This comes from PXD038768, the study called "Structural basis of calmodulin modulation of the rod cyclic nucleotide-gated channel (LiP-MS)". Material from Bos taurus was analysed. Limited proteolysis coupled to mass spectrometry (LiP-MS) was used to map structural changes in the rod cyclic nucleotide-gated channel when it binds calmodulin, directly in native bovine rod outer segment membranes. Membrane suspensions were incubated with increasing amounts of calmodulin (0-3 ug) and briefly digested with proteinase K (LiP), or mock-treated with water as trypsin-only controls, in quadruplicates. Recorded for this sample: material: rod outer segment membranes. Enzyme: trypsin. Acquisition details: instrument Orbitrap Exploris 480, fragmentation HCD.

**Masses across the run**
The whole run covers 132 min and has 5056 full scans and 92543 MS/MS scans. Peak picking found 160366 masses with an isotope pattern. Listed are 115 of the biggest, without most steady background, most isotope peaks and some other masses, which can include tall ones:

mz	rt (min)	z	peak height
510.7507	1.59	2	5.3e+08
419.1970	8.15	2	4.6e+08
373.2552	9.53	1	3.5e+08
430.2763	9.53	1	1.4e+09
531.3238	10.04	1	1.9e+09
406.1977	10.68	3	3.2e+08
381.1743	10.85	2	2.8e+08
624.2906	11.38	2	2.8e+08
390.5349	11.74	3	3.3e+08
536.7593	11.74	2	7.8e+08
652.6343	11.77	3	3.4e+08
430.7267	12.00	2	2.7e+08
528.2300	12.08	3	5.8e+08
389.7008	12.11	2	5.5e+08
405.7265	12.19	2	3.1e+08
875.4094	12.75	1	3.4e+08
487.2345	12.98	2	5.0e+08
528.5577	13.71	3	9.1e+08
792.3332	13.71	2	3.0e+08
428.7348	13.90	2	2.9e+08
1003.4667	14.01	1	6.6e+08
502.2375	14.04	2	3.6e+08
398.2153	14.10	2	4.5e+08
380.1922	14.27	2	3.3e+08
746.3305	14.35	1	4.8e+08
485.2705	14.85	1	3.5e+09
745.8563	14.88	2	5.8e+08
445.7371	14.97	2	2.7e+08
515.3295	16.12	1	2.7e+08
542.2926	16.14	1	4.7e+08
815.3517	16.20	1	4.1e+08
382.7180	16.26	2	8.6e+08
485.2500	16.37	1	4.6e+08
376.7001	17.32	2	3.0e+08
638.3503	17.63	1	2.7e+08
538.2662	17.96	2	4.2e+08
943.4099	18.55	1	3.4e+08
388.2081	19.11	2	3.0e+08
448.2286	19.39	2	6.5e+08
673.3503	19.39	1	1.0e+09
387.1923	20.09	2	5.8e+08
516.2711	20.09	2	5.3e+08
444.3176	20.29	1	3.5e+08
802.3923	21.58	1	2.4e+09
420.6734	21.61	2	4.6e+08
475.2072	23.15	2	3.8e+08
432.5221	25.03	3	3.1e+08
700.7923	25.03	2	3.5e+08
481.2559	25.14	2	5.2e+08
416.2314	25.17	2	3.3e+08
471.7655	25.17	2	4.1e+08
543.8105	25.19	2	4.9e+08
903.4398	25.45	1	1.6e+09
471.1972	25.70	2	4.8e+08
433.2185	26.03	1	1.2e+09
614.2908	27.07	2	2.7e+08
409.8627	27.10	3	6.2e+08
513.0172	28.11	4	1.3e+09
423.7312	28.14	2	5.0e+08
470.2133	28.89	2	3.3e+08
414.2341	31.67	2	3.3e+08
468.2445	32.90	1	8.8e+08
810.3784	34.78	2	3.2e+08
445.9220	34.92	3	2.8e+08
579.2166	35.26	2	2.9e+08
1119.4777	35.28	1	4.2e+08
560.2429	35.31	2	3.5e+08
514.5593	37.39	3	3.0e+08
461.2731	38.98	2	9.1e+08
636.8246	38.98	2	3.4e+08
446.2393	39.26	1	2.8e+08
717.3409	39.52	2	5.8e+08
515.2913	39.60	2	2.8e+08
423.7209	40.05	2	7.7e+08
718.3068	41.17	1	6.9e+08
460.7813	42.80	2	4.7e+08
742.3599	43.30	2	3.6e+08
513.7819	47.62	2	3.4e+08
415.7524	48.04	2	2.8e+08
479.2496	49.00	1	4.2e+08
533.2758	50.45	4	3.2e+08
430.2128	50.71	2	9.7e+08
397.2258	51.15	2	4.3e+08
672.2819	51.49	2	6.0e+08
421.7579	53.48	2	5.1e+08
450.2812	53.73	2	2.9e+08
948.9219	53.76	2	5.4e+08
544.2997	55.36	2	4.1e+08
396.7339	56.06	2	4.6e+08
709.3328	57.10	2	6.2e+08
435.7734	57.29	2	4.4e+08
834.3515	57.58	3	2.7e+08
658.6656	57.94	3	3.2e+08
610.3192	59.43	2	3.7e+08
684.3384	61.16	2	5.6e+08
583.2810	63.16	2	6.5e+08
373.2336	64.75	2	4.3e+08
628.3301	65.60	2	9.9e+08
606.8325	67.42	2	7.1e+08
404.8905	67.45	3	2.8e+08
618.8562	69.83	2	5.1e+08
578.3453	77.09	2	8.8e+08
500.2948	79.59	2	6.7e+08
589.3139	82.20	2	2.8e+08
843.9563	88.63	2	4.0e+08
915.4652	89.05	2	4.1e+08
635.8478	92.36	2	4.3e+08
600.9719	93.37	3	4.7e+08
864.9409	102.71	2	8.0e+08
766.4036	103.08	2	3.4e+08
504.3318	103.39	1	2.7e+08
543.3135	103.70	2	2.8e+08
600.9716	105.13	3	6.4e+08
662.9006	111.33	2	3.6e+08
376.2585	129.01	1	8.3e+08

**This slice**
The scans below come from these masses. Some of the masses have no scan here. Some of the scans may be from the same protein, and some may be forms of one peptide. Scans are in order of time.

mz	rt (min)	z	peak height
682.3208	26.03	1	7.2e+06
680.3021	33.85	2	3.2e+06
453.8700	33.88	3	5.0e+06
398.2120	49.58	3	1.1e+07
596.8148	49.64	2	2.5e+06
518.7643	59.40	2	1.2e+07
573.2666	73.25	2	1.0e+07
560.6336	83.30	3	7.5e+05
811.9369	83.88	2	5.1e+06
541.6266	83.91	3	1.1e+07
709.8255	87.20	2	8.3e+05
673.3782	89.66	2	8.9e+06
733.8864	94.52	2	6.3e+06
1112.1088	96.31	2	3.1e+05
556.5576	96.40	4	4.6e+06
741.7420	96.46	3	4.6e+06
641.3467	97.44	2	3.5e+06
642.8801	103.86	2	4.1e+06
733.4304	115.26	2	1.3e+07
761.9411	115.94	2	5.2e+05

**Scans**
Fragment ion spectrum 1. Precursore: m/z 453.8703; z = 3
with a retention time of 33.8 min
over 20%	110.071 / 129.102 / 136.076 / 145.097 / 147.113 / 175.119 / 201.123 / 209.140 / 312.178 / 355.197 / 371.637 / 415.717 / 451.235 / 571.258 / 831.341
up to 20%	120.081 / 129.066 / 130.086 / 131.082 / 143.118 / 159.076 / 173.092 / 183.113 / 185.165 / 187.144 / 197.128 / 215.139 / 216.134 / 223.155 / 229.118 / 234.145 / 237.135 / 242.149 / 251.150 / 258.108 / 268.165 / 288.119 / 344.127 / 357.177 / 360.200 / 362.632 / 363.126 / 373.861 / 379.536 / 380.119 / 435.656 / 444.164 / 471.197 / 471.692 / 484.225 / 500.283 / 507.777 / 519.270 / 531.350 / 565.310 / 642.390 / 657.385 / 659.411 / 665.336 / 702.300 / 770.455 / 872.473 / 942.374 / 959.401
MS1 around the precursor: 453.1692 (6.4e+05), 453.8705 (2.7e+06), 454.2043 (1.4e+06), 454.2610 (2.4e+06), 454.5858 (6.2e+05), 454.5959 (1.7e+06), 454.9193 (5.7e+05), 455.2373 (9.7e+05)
Identified fragments: 175.119 [y1], 312.178 [y2], 484.225 [y4], 571.258 [y5], 702.300 [y6], 831.341 [y7], 959.401 [y8], 173.092 [b2], 288.119 [b3], 942.374 [y8-NH3], 471.197 [y8-H2O++], 471.692 [y8-NH3++], 145.097 [a2], 357.177 [DLQ internal], 110.071 [immonium H]
Suggested sequence: TADLQEMSGDHR - 99%
Protein: Retinol-binding protein 3 (RBP3, P12661)

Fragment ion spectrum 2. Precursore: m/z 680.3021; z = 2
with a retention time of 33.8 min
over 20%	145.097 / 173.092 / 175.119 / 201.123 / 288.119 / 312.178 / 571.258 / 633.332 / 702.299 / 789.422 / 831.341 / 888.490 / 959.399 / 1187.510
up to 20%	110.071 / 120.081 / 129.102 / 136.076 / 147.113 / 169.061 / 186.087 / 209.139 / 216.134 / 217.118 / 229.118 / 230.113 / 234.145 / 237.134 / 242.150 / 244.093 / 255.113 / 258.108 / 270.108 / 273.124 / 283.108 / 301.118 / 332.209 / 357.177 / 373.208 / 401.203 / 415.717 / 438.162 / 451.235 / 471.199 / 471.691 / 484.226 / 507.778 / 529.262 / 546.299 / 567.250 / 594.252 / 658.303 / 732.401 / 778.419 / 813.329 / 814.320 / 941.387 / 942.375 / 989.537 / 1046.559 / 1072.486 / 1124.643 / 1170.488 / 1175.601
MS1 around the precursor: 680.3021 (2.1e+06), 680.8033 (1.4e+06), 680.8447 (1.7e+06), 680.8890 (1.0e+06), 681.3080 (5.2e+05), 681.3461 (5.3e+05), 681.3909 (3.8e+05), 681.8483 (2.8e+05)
The same neutral mass as scan 1, at another charge and at about the same time. Recurring here: that scan's b3, y1, y2, y4, y5, y6, y7 and y8.
Identified fragments: 175.119 [y1], 312.178 [y2], 484.226 [y4], 571.258 [y5], 702.299 [y6], 831.341 [y7], 959.399 [y8], 1072.486 [y9], 1187.510 [y10], 173.092 [b2], 288.119 [b3], 401.203 [b4], 529.262 [b5], 658.303 [b6], 813.329 [y7-H2O], 814.320 [y7-NH3], 941.387 [y8-H2O], 942.375 [y8-NH3], 471.199 [y8-H2O++], 471.691 [y8-NH3++], 1170.488 [y10-NH3], 270.108 [b3-H2O], 145.097 [a2], 373.208 [a4], 201.123 [DL-CO internal], 229.118 [DL internal], 230.113 [QE-CO internal], 242.150 [LQ internal], 258.108 [QE internal], 357.177 [DLQ internal], 110.071 [immonium H]
Suggested sequence: TADLQEMSGDHR - 99%
Protein: Retinol-binding protein 3 (RBP3, P12661)

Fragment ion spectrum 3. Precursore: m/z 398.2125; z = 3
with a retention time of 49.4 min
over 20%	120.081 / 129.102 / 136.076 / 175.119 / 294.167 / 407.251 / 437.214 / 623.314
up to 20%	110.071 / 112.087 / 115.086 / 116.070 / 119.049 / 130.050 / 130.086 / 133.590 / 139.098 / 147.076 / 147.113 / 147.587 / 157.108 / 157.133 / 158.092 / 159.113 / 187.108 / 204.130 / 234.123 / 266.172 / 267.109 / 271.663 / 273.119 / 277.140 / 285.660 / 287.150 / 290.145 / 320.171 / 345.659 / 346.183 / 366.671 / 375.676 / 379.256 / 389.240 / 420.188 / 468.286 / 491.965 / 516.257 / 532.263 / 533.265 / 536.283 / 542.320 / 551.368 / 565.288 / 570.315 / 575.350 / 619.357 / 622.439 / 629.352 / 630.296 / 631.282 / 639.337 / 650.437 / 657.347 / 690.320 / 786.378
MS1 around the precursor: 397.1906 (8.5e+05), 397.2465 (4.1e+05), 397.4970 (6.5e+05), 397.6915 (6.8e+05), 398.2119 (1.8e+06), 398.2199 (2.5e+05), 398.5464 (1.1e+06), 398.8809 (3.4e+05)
Identified fragments: 175.119 [y1], 290.145 [y2], 437.214 [y3], 536.283 [y4], 623.314 [y5], 786.378 [y6], 294.167 [b2], 147.587 [b2++], 407.251 [b3], 204.130 [b3++], 570.315 [b4], 285.660 [b4++], 657.347 [b5], 157.108 [y1-H2O], 158.092 [y1-NH3], 273.119 [y2-NH3], 420.188 [y3-NH3], 277.140 [b2-NH3], 389.240 [b3-H2O], 639.337 [b5-H2O], 320.171 [b5-H2O++], 266.172 [a2], 379.256 [a3], 542.320 [a4], 629.352 [a5], 159.113 [SV-CO internal], 187.108 [SV internal], 110.071 [immonium H], 112.087 [immonium R-NH3], 120.081 [immonium F], 136.076 [immonium Y]
Suggested sequence: RHLYSVFDR - 99%
Protein: Retinol-binding protein 3 (RBP3, P12661)

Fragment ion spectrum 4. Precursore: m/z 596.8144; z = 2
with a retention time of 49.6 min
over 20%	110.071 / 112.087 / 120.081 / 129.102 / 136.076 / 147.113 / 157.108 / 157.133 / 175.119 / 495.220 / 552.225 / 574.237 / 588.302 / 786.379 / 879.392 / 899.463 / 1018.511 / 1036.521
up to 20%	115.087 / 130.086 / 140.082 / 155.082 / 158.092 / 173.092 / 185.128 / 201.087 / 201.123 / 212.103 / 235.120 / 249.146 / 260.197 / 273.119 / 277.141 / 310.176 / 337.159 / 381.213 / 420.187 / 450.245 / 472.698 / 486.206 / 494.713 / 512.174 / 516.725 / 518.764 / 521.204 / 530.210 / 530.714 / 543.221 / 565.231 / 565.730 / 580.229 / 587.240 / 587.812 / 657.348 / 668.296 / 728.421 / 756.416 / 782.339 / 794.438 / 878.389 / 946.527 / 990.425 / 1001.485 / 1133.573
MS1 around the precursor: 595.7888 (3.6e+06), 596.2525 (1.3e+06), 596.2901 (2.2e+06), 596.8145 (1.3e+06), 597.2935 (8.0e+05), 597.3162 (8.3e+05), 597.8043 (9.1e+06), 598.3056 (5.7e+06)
Same neutral mass as scan 3, at another charge and at about the same time. Shared peaks include that scan's b5, y1 and y6.
Identified fragments: 175.119 [y1], 786.379 [y6], 899.463 [y7], 1036.521 [y8], 518.764 [y8++], 657.348 [b5], 756.416 [b6], 1018.511 [b8], 157.108 [y1-H2O], 158.092 [y1-NH3], 273.119 [y2-NH3], 420.187 [y3-NH3], 277.141 [b2-NH3], 1001.485 [b8-NH3], 728.421 [a6], 587.812 [prec-H2O++], 588.302 [prec-NH3++], 110.071 [immonium H], 112.087 [immonium R-NH3], 120.081 [immonium F], 136.076 [immonium Y]
Suggested sequence: RHLYSVFDR - 99%
Protein: Retinol-binding protein 3 (RBP3, P12661)

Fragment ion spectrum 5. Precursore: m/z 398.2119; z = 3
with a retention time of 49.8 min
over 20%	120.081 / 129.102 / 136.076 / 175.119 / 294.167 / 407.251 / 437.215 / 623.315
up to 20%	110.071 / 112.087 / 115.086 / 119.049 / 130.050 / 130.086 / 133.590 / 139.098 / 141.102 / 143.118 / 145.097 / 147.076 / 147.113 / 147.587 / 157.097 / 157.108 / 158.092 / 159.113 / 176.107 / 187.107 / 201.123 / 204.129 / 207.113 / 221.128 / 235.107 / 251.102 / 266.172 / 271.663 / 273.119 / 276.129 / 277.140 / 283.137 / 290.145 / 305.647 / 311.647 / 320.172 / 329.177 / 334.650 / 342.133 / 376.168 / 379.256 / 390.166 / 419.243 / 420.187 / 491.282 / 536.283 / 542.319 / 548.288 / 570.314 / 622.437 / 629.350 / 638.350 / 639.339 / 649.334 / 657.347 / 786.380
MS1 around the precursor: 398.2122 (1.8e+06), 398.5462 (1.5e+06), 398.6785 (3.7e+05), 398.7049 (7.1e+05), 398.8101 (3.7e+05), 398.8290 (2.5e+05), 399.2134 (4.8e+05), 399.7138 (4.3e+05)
The same neutral mass as scan 4, at another charge and at about the same time. Shared peaks include scan 4's b5, y1 and y6.
Identified fragments: 175.119 [y1], 290.145 [y2], 437.215 [y3], 536.283 [y4], 623.315 [y5], 786.380 [y6], 294.167 [b2], 147.587 [b2++], 407.251 [b3], 204.129 [b3++], 570.314 [b4], 657.347 [b5], 329.177 [b5++], 157.108 [y1-H2O], 158.092 [y1-NH3], 273.119 [y2-NH3], 420.187 [y3-NH3], 277.140 [b2-NH3], 639.339 [b5-H2O], 320.172 [b5-H2O++], 266.172 [a2], 379.256 [a3], 542.319 [a4], 629.350 [a5], 159.113 [SV-CO internal], 187.107 [SV internal], 251.102 [YS internal], 110.071 [immonium H], 112.087 [immonium R-NH3], 120.081 [immonium F], 136.076 [immonium Y]
Suggested sequence: RHLYSVFDR - 99%
Protein: Retinol-binding protein 3 (RBP3, P12661)

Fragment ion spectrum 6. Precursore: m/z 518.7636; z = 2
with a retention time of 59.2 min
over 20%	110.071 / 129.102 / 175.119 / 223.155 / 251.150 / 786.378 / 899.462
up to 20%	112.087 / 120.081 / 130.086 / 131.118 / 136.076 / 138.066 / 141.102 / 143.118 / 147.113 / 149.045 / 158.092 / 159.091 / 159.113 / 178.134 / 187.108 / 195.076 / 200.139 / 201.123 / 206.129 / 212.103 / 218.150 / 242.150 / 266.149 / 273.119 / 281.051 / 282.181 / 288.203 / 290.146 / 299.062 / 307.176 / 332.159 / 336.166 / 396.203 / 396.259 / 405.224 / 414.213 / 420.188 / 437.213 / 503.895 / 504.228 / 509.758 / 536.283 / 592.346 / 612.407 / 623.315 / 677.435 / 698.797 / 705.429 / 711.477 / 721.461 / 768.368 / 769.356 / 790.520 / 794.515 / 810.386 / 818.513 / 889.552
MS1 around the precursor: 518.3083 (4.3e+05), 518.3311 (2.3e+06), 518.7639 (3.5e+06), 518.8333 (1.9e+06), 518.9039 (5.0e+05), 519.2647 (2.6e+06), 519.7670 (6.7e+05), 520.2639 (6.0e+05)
Relative to scan 5, this peptide measures about 156.10 Da lighter. Recurring here: scan 5's y1, y2, y3, y4, y5 and y6. Moved by the same mass: that scan's b3 to 251.150 (b2 here), b4 to 414.213 (b3 here).
Identified fragments: 175.119 [y1], 290.146 [y2], 437.213 [y3], 536.283 [y4], 623.315 [y5], 786.378 [y6], 899.462 [y7], 251.150 [b2], 414.213 [b3], 158.092 [y1-NH3], 273.119 [y2-NH3], 420.188 [y3-NH3], 768.368 [y6-H2O], 769.356 [y6-NH3], 396.203 [b3-H2O], 223.155 [a2], 509.758 [prec-H2O++], 159.113 [SV-CO internal], 187.108 [SV internal], 110.071 [immonium H], 112.087 [immonium R-NH3], 120.081 [immonium F], 136.076 [immonium Y]
Suggested sequence: HLYSVFDR - 99%
Protein: Retinol-binding protein 3 (RBP3, P12661)

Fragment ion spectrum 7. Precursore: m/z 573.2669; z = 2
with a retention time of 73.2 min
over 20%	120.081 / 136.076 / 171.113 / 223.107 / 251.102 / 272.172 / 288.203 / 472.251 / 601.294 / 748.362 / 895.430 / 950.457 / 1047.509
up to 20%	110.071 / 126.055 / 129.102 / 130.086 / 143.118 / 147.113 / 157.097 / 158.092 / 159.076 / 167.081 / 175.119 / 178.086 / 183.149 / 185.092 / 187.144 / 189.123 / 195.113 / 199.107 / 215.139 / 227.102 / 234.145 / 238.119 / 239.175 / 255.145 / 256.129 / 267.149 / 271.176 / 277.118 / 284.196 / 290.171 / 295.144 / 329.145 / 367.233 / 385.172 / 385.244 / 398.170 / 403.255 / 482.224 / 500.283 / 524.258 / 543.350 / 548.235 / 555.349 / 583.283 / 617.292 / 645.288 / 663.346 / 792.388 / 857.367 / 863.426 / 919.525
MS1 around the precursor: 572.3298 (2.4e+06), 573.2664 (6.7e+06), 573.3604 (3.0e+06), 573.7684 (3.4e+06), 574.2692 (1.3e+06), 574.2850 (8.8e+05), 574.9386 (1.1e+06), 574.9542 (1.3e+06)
Identified fragments: 175.119 [y1], 272.172 [y2], 472.251 [y4], 601.294 [y5], 748.362 [y6], 895.430 [y7], 251.102 [b2], 398.170 [b3], 158.092 [y1-NH3], 255.145 [y2-NH3], 583.283 [y5-H2O], 223.107 [a2], 199.107 [EP-CO internal], 227.102 [EP internal], 267.149 [FF-CO internal], 277.118 [FE internal], 295.144 [FF internal], 120.081 [immonium F], 136.076 [immonium Y]
Suggested sequence: SYFFEAEPR - 99%
Protein: Retinol-binding protein 3 (RBP3, P12661)

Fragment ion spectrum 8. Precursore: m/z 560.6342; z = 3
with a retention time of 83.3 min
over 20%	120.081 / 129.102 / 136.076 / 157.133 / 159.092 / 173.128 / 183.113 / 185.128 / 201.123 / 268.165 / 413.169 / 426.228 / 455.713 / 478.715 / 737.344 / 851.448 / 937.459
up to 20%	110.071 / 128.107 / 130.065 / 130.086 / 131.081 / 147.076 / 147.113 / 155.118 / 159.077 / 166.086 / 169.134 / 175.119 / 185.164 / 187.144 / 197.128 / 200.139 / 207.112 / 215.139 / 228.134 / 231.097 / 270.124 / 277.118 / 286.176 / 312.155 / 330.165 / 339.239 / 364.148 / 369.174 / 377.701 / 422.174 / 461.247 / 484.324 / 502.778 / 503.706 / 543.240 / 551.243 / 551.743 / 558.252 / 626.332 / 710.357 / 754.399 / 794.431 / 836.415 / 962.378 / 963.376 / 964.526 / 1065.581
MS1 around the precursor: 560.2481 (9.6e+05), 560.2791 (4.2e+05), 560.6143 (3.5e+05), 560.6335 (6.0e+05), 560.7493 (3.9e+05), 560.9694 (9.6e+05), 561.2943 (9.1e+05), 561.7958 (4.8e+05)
Identified fragments: 175.119 [y1], 461.247 [y4], 754.399 [y6], 377.701 [y6++], 851.448 [y7], 426.228 [y7++], 964.526 [y8], 1065.581 [y9], 626.332 [y10++], 201.123 [b2], 330.165 [b3], 183.113 [b2-H2O], 312.155 [b3-H2O], 173.128 [a2], 110.071 [immonium H], 159.092 [immonium W]
Suggested sequence: VTEVWTLPH(cam)VTGQR - 75%
Protein: Retinol-binding protein 3 (RBP3, P12661), if the peptide is right

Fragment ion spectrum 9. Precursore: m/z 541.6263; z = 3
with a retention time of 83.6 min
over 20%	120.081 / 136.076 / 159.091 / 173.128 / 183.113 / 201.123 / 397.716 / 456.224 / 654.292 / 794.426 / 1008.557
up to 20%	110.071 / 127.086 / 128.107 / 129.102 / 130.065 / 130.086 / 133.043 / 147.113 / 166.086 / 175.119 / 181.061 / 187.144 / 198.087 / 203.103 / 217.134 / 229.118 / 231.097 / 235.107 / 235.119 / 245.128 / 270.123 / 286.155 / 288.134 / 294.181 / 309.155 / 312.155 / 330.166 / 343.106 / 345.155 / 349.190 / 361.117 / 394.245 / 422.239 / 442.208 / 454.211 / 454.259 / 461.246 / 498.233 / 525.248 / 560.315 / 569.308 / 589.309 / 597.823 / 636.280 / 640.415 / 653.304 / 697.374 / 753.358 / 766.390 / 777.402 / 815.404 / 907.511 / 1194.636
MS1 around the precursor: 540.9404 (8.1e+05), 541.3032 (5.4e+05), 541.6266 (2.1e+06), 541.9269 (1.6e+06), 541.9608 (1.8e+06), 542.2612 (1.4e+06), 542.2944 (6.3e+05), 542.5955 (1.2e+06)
Identified fragments: 175.119 [y1], 461.246 [y4], 560.315 [y5], 697.374 [y6], 349.190 [y6++], 794.426 [y7], 397.716 [y7++], 907.511 [y8], 454.259 [y8++], 1008.557 [y9], 1194.636 [y10], 597.823 [y10++], 201.123 [b2], 330.166 [b3], 777.402 [y7-NH3], 589.309 [y10-NH3++], 183.113 [b2-H2O], 312.155 [b3-H2O], 173.128 [a2], 203.103 [TE-CO internal], 229.118 [EV internal], 231.097 [TE internal], 235.119 [PH internal], 270.123 [WT-H2O internal], 286.155 [VW internal], 288.134 [WT internal], 110.071 [immonium H], 159.091 [immonium W]
Suggested sequence: VTEVWTLPHVTGQR - 99%
Protein: Retinol-binding protein 3 (RBP3, P12661)

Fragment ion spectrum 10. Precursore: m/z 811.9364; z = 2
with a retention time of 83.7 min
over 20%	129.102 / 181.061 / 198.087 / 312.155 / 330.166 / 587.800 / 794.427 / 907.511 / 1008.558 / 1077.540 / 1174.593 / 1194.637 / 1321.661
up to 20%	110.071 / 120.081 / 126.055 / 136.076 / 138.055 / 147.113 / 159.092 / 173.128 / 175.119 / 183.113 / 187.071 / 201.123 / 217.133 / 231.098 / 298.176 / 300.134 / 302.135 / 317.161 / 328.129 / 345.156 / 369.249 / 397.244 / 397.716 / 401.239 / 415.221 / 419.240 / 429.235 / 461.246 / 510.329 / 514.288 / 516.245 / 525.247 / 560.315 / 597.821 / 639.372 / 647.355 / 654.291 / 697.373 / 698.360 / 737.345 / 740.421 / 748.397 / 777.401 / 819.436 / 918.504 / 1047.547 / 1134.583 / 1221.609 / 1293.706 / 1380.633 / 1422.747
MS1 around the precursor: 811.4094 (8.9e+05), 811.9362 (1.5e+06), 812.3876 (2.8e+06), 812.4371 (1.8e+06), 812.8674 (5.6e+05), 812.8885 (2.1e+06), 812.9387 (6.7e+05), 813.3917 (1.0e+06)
Same neutral mass as scan 9, in a different charge state and at about the same time. The peaks in common include that scan's y5, y6, y7, y7++, y8, y9, y10 and y10++.
Identified fragments: 175.119 [y1], 461.246 [y4], 560.315 [y5], 697.373 [y6], 794.427 [y7], 397.716 [y7++], 907.511 [y8], 1008.558 [y9], 1194.637 [y10], 597.821 [y10++], 1293.706 [y11], 647.355 [y11++], 1422.747 [y12], 201.123 [b2], 330.166 [b3], 429.235 [b4], 777.401 [y7-NH3], 183.113 [b2-H2O], 312.155 [b3-H2O], 173.128 [a2], 401.239 [a4], 231.098 [TE internal], 516.245 [TEVW internal], 110.071 [immonium H], 159.092 [immonium W]
Suggested sequence: VTEVWTLPHVTGQR - 99%
Protein: Retinol-binding protein 3 (RBP3, P12661)

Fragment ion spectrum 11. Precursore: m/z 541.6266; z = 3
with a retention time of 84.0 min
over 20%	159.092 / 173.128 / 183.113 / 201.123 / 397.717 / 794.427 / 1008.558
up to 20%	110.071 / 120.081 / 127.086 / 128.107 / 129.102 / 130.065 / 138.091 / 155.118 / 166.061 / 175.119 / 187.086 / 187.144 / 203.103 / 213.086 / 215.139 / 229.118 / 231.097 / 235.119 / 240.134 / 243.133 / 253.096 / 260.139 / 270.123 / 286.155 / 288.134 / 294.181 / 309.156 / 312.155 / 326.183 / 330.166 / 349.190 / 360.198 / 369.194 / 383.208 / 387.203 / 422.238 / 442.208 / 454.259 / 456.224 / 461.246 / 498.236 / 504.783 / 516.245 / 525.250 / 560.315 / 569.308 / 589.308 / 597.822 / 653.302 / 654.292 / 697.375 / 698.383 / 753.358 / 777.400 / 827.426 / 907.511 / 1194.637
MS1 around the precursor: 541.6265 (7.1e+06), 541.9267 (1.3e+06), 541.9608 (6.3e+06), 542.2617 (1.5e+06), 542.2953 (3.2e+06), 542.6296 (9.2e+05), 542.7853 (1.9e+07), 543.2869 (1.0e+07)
The same neutral mass as scan 10, in a different charge state and at about the same time. Recurring here: scan 10's y5, y6, y7, y7++, y8, y9, y10 and y10++.
Identified fragments: 175.119 [y1], 360.198 [y3], 461.246 [y4], 560.315 [y5], 697.375 [y6], 349.190 [y6++], 794.427 [y7], 397.717 [y7++], 907.511 [y8], 454.259 [y8++], 1008.558 [y9], 504.783 [y9++], 1194.637 [y10], 597.822 [y10++], 201.123 [b2], 330.166 [b3], 777.400 [y7-NH3], 589.308 [y10-NH3++], 183.113 [b2-H2O], 312.155 [b3-H2O], 173.128 [a2], 187.144 [TL-CO internal], 203.103 [TE-CO internal], 213.086 [TE-H2O internal], 215.139 [TL internal], 229.118 [EV internal], 231.097 [TE internal], 235.119 [PH internal], 260.139 [WT-CO internal], 270.123 [WT-H2O internal], 286.155 [VW internal], 288.134 [WT internal], 369.194 [VWT-H2O internal], 387.203 [VWT internal], 516.245 [TEVW internal], 110.071 [immonium H], 159.092 [immonium W]
Suggested sequence: VTEVWTLPHVTGQR - 99%
Protein: Retinol-binding protein 3 (RBP3, P12661)

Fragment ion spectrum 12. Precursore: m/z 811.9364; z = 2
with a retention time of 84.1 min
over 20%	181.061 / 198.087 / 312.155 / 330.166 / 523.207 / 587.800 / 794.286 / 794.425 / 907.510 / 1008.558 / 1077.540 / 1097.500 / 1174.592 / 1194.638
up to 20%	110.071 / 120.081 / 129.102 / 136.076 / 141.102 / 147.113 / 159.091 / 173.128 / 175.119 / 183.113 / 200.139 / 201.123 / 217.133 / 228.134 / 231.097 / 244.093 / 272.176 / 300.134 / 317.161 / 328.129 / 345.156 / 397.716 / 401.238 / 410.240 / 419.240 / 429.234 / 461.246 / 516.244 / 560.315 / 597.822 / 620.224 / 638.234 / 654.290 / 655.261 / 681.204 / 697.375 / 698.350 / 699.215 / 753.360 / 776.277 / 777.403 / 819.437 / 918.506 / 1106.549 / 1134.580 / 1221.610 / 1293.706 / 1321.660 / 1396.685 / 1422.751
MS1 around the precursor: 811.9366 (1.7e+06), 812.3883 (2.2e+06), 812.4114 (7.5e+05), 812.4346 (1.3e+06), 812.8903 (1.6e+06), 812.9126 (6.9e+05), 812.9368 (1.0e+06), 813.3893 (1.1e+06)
The same precursor as scan 10 and at about the same time. Shared peaks include scan 10's y7, y7++, y8, y9, y10, y10++, y11 and y12.
Identified fragments: 175.119 [y1], 461.246 [y4], 560.315 [y5], 697.375 [y6], 794.425 [y7], 397.716 [y7++], 907.510 [y8], 1008.558 [y9], 1194.638 [y10], 597.822 [y10++], 1293.706 [y11], 1422.751 [y12], 201.123 [b2], 330.166 [b3], 429.234 [b4], 777.403 [y7-NH3], 183.113 [b2-H2O], 312.155 [b3-H2O], 698.350 [b6-H2O], 173.128 [a2], 401.238 [a4], 231.097 [TE internal], 516.244 [TEVW internal], 110.071 [immonium H], 159.091 [immonium W]
Suggested sequence: VTEVWTLPHVTGQR - 99%
Protein: Retinol-binding protein 3 (RBP3, P12661)

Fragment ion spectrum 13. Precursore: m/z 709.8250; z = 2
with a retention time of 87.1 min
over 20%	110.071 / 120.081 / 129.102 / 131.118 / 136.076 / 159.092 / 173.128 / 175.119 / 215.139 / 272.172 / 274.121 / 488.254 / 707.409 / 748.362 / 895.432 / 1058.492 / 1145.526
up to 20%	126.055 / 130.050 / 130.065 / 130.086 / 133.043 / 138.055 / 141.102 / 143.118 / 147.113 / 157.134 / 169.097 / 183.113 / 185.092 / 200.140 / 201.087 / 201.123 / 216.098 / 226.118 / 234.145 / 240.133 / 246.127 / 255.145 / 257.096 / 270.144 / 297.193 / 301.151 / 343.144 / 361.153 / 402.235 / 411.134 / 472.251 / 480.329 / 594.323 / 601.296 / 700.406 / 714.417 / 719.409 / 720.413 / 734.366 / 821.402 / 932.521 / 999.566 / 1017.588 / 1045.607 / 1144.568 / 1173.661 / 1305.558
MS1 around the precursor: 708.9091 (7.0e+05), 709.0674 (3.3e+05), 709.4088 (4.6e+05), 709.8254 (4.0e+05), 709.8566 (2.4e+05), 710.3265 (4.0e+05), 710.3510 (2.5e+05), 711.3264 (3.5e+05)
Relative to scan 7, this peptide measures about 273.12 Da heavier. The peaks in common include scan 7's y1, y2, y4, y5, y6 and y7.
Identified fragments: 175.119 [y1], 272.172 [y2], 472.251 [y4], 601.296 [y5], 301.151 [y5++], 748.362 [y6], 895.432 [y7], 1058.492 [y8], 1145.526 [y9], 1305.558 [y10], 274.121 [b2], 361.153 [b3], 255.145 [y2-NH3], 343.144 [b3-H2O], 246.127 [a2], 201.087 [EA internal], 411.134 [C(cam)SY internal], 120.081 [immonium F], 133.043 [immonium C(cam)], 136.076 [immonium Y]
Suggested sequence: LC(cam)SYFFEAEPR - 99%
Protein: Retinol-binding protein 3 (RBP3, P12661)

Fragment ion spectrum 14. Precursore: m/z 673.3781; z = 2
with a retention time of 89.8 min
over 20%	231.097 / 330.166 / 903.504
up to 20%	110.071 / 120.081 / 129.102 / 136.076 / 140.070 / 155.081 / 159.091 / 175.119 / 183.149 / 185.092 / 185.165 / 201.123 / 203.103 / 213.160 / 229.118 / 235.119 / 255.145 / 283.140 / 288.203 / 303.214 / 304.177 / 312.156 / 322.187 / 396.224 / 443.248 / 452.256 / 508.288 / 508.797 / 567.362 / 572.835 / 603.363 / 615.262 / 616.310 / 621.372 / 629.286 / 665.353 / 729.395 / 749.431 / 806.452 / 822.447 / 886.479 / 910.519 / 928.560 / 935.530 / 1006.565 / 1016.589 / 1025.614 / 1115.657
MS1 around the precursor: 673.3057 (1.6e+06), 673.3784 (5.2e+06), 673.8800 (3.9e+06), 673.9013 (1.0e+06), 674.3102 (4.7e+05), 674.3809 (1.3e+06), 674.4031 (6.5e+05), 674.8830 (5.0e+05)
Identified fragments: 175.119 [y1], 288.203 [y2], 508.288 [y4], 621.372 [y5], 749.431 [y6], 806.452 [y7], 903.504 [y8], 452.256 [y8++], 1016.589 [y9], 508.797 [y9++], 1115.657 [y10], 231.097 [b2], 330.166 [b3], 443.248 [b4], 886.479 [y8-NH3], 312.156 [b3-H2O], 203.103 [a2], 155.081 [PG internal], 185.165 [VL-CO internal], 201.123 [EV-CO internal], 213.160 [VL internal], 229.118 [EV internal], 283.140 [PGQ internal], 396.224 [LPGQ internal], 616.310 [PGQLGY internal], 136.076 [immonium Y]
Suggested sequence: TEVLPGQLGYLR - 99%
Protein: Retinol-binding protein 3 (RBP3, P12661)

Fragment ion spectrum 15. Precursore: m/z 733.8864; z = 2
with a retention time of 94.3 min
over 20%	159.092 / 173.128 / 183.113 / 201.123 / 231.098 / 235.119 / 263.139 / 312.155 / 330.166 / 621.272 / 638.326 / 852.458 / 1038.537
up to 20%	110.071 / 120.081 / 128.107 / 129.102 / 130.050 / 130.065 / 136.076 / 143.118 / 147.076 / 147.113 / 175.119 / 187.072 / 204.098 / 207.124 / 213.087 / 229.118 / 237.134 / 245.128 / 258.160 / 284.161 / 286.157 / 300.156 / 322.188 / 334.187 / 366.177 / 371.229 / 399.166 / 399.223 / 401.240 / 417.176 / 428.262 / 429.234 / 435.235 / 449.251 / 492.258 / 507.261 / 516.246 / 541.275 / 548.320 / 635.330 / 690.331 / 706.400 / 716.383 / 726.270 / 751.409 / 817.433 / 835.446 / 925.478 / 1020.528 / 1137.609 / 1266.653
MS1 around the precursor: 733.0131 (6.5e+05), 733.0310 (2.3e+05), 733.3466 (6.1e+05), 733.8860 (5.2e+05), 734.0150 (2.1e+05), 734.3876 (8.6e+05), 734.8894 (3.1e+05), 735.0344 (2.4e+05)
Against scan 9, this peptide measures about 156.10 Da lighter. The peaks in common include scan 9's b2 and b3. Shifted by that mass: that scan's y6 to 541.275 (y5 here), y7 to 638.326 (y6 here), y8 to 751.409 (y7 here), y9 to 852.458 (y8 here), y10 to 1038.537 (y9 here).
Identified fragments: 147.076 [y1], 204.098 [y2], 541.275 [y5], 638.326 [y6], 751.409 [y7], 852.458 [y8], 1038.537 [y9], 1137.609 [y10], 1266.653 [y11], 201.123 [b2], 330.166 [b3], 429.234 [b4], 130.050 [y1-NH3], 187.072 [y2-NH3], 1020.528 [y9-H2O], 183.113 [b2-H2O], 312.155 [b3-H2O], 173.128 [a2], 401.240 [a4], 207.124 [PH-CO internal], 213.087 [TE-H2O internal], 229.118 [EV internal], 231.098 [TE internal], 235.119 [PH internal], 237.134 [HV internal], 258.160 [VW-CO internal], 286.157 [VW internal], 334.187 [PHV internal], 435.235 [PHVT internal], 449.251 [TLPH internal], 492.258 [PHVTG internal], 516.246 [TEVW internal], 110.071 [immonium H], 159.092 [immonium W]
Suggested sequence: VTEVWTLPHVTGQ - 99%
Protein: Retinol-binding protein 3 (RBP3, P12661)

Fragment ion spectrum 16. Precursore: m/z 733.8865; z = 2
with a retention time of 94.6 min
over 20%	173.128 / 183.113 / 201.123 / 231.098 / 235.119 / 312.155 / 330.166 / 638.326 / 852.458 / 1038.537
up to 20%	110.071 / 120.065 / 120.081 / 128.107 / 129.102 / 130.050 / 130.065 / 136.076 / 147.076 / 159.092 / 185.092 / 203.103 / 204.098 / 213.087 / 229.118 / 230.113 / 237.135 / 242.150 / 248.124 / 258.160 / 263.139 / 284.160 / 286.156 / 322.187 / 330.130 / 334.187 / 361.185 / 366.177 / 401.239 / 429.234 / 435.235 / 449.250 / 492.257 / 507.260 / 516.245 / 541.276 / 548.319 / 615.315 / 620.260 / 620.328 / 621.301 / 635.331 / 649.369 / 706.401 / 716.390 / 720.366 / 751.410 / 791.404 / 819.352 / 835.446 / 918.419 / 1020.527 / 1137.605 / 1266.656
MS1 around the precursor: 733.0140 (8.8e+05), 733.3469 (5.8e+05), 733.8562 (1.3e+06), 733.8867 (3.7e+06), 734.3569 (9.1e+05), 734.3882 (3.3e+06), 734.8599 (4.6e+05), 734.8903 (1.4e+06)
The same precursor as scan 15 and at about the same time. Shared peaks include that scan's y2, y5, y6, y7, y8, y9, y10 and y11.
Identified fragments: 147.076 [y1], 204.098 [y2], 541.276 [y5], 638.326 [y6], 751.410 [y7], 852.458 [y8], 1038.537 [y9], 1137.605 [y10], 1266.656 [y11], 201.123 [b2], 330.166 [b3], 429.234 [b4], 615.315 [b5], 130.050 [y1-NH3], 621.301 [y6-NH3], 1020.527 [y9-H2O], 183.113 [b2-H2O], 312.155 [b3-H2O], 173.128 [a2], 401.239 [a4], 203.103 [TE-CO internal], 213.087 [TE-H2O internal], 229.118 [EV internal], 231.098 [TE internal], 235.119 [PH internal], 237.135 [HV internal], 258.160 [VW-CO internal], 286.156 [VW internal], 334.187 [PHV internal], 435.235 [PHVT internal], 449.250 [TLPH internal], 492.257 [PHVTG internal], 516.245 [TEVW internal], 110.071 [immonium H], 159.092 [immonium W]
Suggested sequence: VTEVWTLPHVTGQ - 99%
Protein: Retinol-binding protein 3 (RBP3, P12661)

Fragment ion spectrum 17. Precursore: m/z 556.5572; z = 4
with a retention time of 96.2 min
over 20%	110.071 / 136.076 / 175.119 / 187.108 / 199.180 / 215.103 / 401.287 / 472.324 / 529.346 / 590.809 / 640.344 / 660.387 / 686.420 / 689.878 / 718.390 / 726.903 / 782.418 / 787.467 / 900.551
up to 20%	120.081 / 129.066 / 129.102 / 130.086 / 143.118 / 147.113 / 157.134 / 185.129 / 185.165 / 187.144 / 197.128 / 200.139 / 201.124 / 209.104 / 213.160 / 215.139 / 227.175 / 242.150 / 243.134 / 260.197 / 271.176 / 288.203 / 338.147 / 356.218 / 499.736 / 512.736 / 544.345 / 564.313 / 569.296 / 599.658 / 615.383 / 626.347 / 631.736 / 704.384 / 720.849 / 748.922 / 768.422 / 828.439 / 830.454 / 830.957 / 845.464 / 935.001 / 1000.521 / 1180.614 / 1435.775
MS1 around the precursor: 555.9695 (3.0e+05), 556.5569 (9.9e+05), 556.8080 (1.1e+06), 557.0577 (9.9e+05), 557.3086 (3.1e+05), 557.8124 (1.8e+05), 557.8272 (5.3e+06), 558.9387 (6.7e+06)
Identified fragments: 175.119 [y1], 288.203 [y2], 401.287 [y3], 472.324 [y4], 529.346 [y5], 660.387 [y6], 845.464 [y8], 748.922 [y14++], 830.454 [y15++], 599.658 [y16+++], 227.175 [b2], 356.218 [b3], 564.313 [b5], 1180.614 [b10], 590.809 [b10++], 640.344 [b11++], 689.878 [b12++], 1435.775 [b13], 718.390 [b13++], 782.418 [b14++], 271.176 [y2-NH3], 828.439 [y8-NH3], 626.347 [y12-H2O++], 199.180 [a2], 129.066 [GA internal], 157.134 [AL-CO internal], 185.129 [AL internal], 209.104 [AH internal], 215.139 [LE-CO internal], 242.150 [GAL internal], 243.134 [LE internal], 338.147 [EAH internal], 110.071 [immonium H], 136.076 [immonium Y], 830.957 [y15++ 13C]
Suggested sequence: LLEAHYARPEVVGQMGALLR - 99%
Protein: Retinol-binding protein 3 (RBP3, P12661)

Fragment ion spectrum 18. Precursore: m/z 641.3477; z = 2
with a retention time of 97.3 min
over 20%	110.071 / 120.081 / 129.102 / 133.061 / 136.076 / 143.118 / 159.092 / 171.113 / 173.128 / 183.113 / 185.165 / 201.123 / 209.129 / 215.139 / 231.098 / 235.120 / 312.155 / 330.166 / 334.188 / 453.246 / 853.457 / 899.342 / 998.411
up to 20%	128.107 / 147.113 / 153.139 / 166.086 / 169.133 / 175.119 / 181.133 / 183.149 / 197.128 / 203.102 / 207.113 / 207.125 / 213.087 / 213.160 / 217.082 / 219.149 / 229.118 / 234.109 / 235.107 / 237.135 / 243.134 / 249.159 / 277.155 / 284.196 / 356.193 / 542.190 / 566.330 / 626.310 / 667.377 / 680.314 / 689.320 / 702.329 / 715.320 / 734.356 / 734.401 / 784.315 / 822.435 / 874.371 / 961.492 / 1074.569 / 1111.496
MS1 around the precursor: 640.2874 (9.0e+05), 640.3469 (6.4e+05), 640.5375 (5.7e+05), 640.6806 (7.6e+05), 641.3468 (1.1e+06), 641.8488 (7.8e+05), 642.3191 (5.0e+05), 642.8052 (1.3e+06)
Against scan 15, this peptide measures about 185.08 Da lighter. Recurring here: scan 15's b2 and b3. Moved by the same mass: that scan's y5 to 356.193 (y3 here), y6 to 453.246 (y4 here), y7 to 566.330 (y5 here), y8 to 667.377 (y6 here), y9 to 853.457 (y7 here).
Identified fragments: 356.193 [y3], 453.246 [y4], 566.330 [y5], 667.377 [y6], 853.457 [y7], 201.123 [b2], 330.166 [b3], 183.113 [b2-H2O], 312.155 [b3-H2O], 173.128 [a2], 334.188 [PHV internal], 110.071 [immonium H], 159.092 [immonium W]
Suggested sequence: VTEVWTLPHVT - 99%
Protein: Retinol-binding protein 3 (RBP3, P12661)

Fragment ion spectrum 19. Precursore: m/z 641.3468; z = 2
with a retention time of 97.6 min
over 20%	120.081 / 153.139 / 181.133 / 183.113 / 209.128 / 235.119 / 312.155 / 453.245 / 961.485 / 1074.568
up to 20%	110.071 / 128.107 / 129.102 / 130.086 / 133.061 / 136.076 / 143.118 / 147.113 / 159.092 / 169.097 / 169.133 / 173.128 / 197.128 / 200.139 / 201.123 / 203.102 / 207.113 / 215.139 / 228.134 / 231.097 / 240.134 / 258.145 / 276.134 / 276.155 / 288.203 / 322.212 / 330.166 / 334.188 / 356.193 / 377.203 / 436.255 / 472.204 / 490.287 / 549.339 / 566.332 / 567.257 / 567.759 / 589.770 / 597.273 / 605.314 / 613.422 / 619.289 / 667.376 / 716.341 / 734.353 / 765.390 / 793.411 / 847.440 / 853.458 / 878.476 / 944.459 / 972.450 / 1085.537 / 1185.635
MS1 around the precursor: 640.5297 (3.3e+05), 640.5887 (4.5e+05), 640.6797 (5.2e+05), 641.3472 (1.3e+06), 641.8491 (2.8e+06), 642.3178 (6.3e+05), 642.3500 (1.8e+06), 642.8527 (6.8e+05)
The same precursor as scan 18 and at about the same time. The peaks in common include scan 18's b2, b3, y3, y4, y5, y6 and y7.
Identified fragments: 356.193 [y3], 453.245 [y4], 566.332 [y5], 667.376 [y6], 853.458 [y7], 201.123 [b2], 330.166 [b3], 183.113 [b2-H2O], 312.155 [b3-H2O], 173.128 [a2], 334.188 [PHV internal], 110.071 [immonium H], 159.092 [immonium W]
Suggested sequence: VTEVWTLPHVT - 99%
Protein: Retinol-binding protein 3 (RBP3, P12661)

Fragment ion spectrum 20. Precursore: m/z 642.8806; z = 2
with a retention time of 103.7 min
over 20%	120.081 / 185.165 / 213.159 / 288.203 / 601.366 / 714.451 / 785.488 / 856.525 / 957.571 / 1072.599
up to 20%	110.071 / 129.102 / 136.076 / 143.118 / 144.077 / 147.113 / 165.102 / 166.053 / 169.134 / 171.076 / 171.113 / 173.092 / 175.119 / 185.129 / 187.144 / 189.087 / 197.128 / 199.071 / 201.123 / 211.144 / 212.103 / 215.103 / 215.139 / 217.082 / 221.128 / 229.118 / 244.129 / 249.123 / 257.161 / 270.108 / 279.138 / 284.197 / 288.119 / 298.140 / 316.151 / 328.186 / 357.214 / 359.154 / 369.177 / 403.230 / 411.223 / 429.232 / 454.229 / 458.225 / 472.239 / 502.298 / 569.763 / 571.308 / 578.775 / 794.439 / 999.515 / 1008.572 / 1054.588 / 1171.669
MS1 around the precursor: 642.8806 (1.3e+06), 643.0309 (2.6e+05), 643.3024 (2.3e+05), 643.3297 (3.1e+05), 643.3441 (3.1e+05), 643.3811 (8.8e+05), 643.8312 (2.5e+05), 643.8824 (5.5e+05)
Identified fragments: 175.119 [y1], 288.203 [y2], 403.230 [y3], 502.298 [y4], 601.366 [y5], 714.451 [y6], 785.488 [y7], 856.525 [y8], 957.571 [y9], 1072.599 [y10], 1171.669 [y11], 213.159 [b2], 328.186 [b3], 429.232 [b4], 571.308 [b6], 1054.588 [y10-H2O], 411.223 [b4-H2O], 185.165 [a2], 173.092 [TA internal], 185.129 [AL internal], 189.087 [DT-CO internal], 199.071 [DT-H2O internal], 201.123 [DL-CO internal], 215.103 [VD internal], 217.082 [DT internal], 229.118 [DL internal], 244.129 [TAA internal], 270.108 [DTA-H2O internal], 284.197 [ALV internal], 288.119 [DTA internal], 298.140 [VDT-H2O internal], 316.151 [VDT internal], 357.214 [TAAL internal], 359.154 [DTAA internal]
Suggested sequence: LVDTAALVVDLR - 99%
Protein: Retinol-binding protein 3 (RBP3, P12661)

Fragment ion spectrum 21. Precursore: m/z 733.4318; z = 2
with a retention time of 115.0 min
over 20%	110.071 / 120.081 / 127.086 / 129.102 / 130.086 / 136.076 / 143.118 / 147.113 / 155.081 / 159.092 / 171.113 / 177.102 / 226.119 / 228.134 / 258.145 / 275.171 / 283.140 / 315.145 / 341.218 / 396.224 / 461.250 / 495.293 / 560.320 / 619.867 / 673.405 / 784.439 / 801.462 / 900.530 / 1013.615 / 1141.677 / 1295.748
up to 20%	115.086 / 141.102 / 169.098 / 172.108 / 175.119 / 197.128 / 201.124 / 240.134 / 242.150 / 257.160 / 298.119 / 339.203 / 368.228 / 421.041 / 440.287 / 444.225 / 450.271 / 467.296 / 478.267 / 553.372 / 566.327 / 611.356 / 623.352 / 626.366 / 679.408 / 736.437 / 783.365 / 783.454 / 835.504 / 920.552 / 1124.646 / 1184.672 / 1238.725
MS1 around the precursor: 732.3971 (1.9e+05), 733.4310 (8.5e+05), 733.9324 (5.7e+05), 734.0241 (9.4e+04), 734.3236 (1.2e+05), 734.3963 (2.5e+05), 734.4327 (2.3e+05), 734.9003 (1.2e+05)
Identified fragments: 147.113 [y1], 275.171 [y2], 461.250 [y3], 560.320 [y4], 673.405 [y5], 801.462 [y6], 900.530 [y7], 1013.615 [y8], 1141.677 [y9], 1238.725 [y10], 619.867 [y10++], 1295.748 [y11], 171.113 [b2], 228.134 [b3], 566.327 [b6], 129.102 [y1-H2O], 130.086 [y1-NH3], 257.160 [y2-H2O], 258.145 [y2-NH3], 444.225 [y3-NH3], 784.439 [y6-NH3], 1124.646 [y9-NH3], 611.356 [y10-NH3++], 143.118 [a2], 127.086 [GP-CO internal], 155.081 [GP internal], 226.119 [PQ internal], 242.150 [QL internal], 283.140 [GPQ internal], 315.145 [WQ internal], 339.203 [PQL internal], 341.218 [QLV internal], 396.224 [GPQL internal], 440.287 [VQLV internal], 159.092 [immonium W]
Suggested sequence: AVGPQLVQLVWQK - 99%
Protein: Retinol-binding protein 3 (RBP3, P12661)

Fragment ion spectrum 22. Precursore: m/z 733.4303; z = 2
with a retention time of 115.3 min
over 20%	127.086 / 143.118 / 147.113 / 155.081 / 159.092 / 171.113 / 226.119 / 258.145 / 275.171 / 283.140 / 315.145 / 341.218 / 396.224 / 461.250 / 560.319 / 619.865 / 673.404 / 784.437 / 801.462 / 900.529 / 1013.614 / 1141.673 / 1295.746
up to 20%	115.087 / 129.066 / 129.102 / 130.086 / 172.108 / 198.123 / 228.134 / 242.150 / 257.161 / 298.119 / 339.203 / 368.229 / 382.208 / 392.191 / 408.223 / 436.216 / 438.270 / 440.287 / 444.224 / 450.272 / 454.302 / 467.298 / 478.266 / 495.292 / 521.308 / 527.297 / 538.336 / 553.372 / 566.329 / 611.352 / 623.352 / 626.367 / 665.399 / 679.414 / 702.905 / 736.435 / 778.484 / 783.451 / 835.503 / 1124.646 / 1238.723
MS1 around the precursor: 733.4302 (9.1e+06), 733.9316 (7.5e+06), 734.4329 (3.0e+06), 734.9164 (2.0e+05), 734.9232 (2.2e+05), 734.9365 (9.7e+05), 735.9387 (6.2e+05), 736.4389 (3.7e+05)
Same precursor as scan 21 and at about the same time. Recurring here: that scan's y5, y6, y7, y8, y9, y10, y10++ and y11.
Identified fragments: 147.113 [y1], 275.171 [y2], 461.250 [y3], 560.319 [y4], 673.404 [y5], 801.462 [y6], 900.529 [y7], 1013.614 [y8], 1141.673 [y9], 1238.723 [y10], 619.865 [y10++], 1295.746 [y11], 171.113 [b2], 228.134 [b3], 566.329 [b6], 665.399 [b7], 129.102 [y1-H2O], 130.086 [y1-NH3], 257.161 [y2-H2O], 258.145 [y2-NH3], 444.224 [y3-NH3], 784.437 [y6-NH3], 1124.646 [y9-NH3], 611.352 [y10-NH3++], 436.216 [b5-NH3], 143.118 [a2], 538.336 [a6], 127.086 [GP-CO internal], 155.081 [GP internal], 198.123 [PQ-CO internal], 226.119 [PQ internal], 242.150 [QL internal], 283.140 [GPQ internal], 315.145 [WQ internal], 339.203 [PQL internal], 341.218 [QLV internal], 382.208 [VGPQ internal], 396.224 [GPQL internal], 438.270 [PQLV internal], 440.287 [VQLV internal], 454.302 [LVQL internal], 527.297 [QLVW internal], 679.414 [PQLVQL internal], 159.092 [immonium W]
Suggested sequence: AVGPQLVQLVWQK - 99%
Protein: Retinol-binding protein 3 (RBP3, P12661)

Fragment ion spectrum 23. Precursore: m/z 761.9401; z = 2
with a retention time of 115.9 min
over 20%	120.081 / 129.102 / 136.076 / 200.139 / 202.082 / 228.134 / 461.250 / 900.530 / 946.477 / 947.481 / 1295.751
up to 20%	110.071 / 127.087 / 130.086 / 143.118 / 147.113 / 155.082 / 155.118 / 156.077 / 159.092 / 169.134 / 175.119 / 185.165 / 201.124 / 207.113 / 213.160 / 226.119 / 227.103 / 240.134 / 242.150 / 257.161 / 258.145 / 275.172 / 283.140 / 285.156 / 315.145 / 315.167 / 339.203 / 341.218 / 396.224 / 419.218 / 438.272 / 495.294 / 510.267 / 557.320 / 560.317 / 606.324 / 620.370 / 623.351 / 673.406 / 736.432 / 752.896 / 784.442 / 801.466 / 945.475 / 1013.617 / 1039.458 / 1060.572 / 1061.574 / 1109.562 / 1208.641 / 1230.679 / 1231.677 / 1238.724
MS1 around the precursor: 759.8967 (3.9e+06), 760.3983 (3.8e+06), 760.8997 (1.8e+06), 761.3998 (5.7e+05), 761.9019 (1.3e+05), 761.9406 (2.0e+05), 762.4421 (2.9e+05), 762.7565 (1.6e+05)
Compared with scan 21, the neutral mass is about 57.02 Da heavier. The peaks in common include scan 21's y3, y4, y5, y6, y7, y8, y10 and y11. Moved by the same mass: scan 21's b2 to 228.134, b3 to 285.156, b6 to 623.351.
Identified fragments: 147.113 [y1], 275.172 [y2], 461.250 [y3], 560.317 [y4], 673.406 [y5], 801.466 [y6], 900.530 [y7], 1013.617 [y8], 1238.724 [y10], 1295.751 [y11], 228.134 [b2], 285.156 [b3], 510.267 [b5], 623.351 [b6], 129.102 [y1-H2O], 130.086 [y1-NH3], 258.145 [y2-NH3], 784.442 [y6-NH3], 606.324 [b6-NH3], 1231.677 [b11-NH3], 200.139 [a2], 257.161 [a3], 127.087 [GP-CO internal], 155.082 [GP internal], 185.165 [LV-CO internal], 213.160 [LV internal], 226.119 [PQ internal], 242.150 [QL internal], 283.140 [GPQ internal], 315.145 [WQ internal], 339.203 [PQL internal], 341.218 [QLV internal], 396.224 [GPQL internal], 438.272 [PQLV internal], 159.092 [immonium W]
Suggested sequence: (cam)-AVGPQLVQLVWQK - 65%
Protein: Retinol-binding protein 3 (RBP3, P12661), if the peptide is right

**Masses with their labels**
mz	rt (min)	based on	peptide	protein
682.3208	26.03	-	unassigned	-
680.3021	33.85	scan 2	TADLQEMSGDHR	RBP3
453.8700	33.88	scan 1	TADLQEMSGDHR	RBP3
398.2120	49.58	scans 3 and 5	RHLYSVFDR	RBP3
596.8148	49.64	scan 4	RHLYSVFDR	RBP3
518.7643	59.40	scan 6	HLYSVFDR	RBP3
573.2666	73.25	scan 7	SYFFEAEPR	RBP3
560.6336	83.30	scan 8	VTEVWTLPH(cam)VTGQR (uncertain)	RBP3, if the peptide is right
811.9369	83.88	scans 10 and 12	VTEVWTLPHVTGQR	RBP3
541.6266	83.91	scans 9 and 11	VTEVWTLPHVTGQR	RBP3
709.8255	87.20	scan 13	LC(cam)SYFFEAEPR	RBP3
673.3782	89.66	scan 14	TEVLPGQLGYLR	RBP3
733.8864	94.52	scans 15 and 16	VTEVWTLPHVTGQ	RBP3
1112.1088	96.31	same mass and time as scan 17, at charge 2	LLEAHYARPEVVGQMGALLR	RBP3
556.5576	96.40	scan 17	LLEAHYARPEVVGQMGALLR	RBP3
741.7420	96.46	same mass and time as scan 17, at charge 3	LLEAHYARPEVVGQMGALLR	RBP3
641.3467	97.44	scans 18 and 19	VTEVWTLPHVT	RBP3
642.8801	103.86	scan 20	LVDTAALVVDLR	RBP3
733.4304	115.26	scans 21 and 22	AVGPQLVQLVWQK	RBP3
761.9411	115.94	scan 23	(cam)-AVGPQLVQLVWQK (uncertain)	RBP3, if the peptide is right

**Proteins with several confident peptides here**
- Scans 1, 2, 3, 4, 5, 6, 7, 9, 10, 11, 12, 13, 14, 15, 16, 17, 18, 19, 20, 21 and 22: 12 peptides of Retinol-binding protein 3 (RBP3, P12661). These scans cover residues 644-663, 685-696, 734-745, 757-781, 794-813 and 818-831 of its 1286 residues. Scans 8 and 23 may belong here too.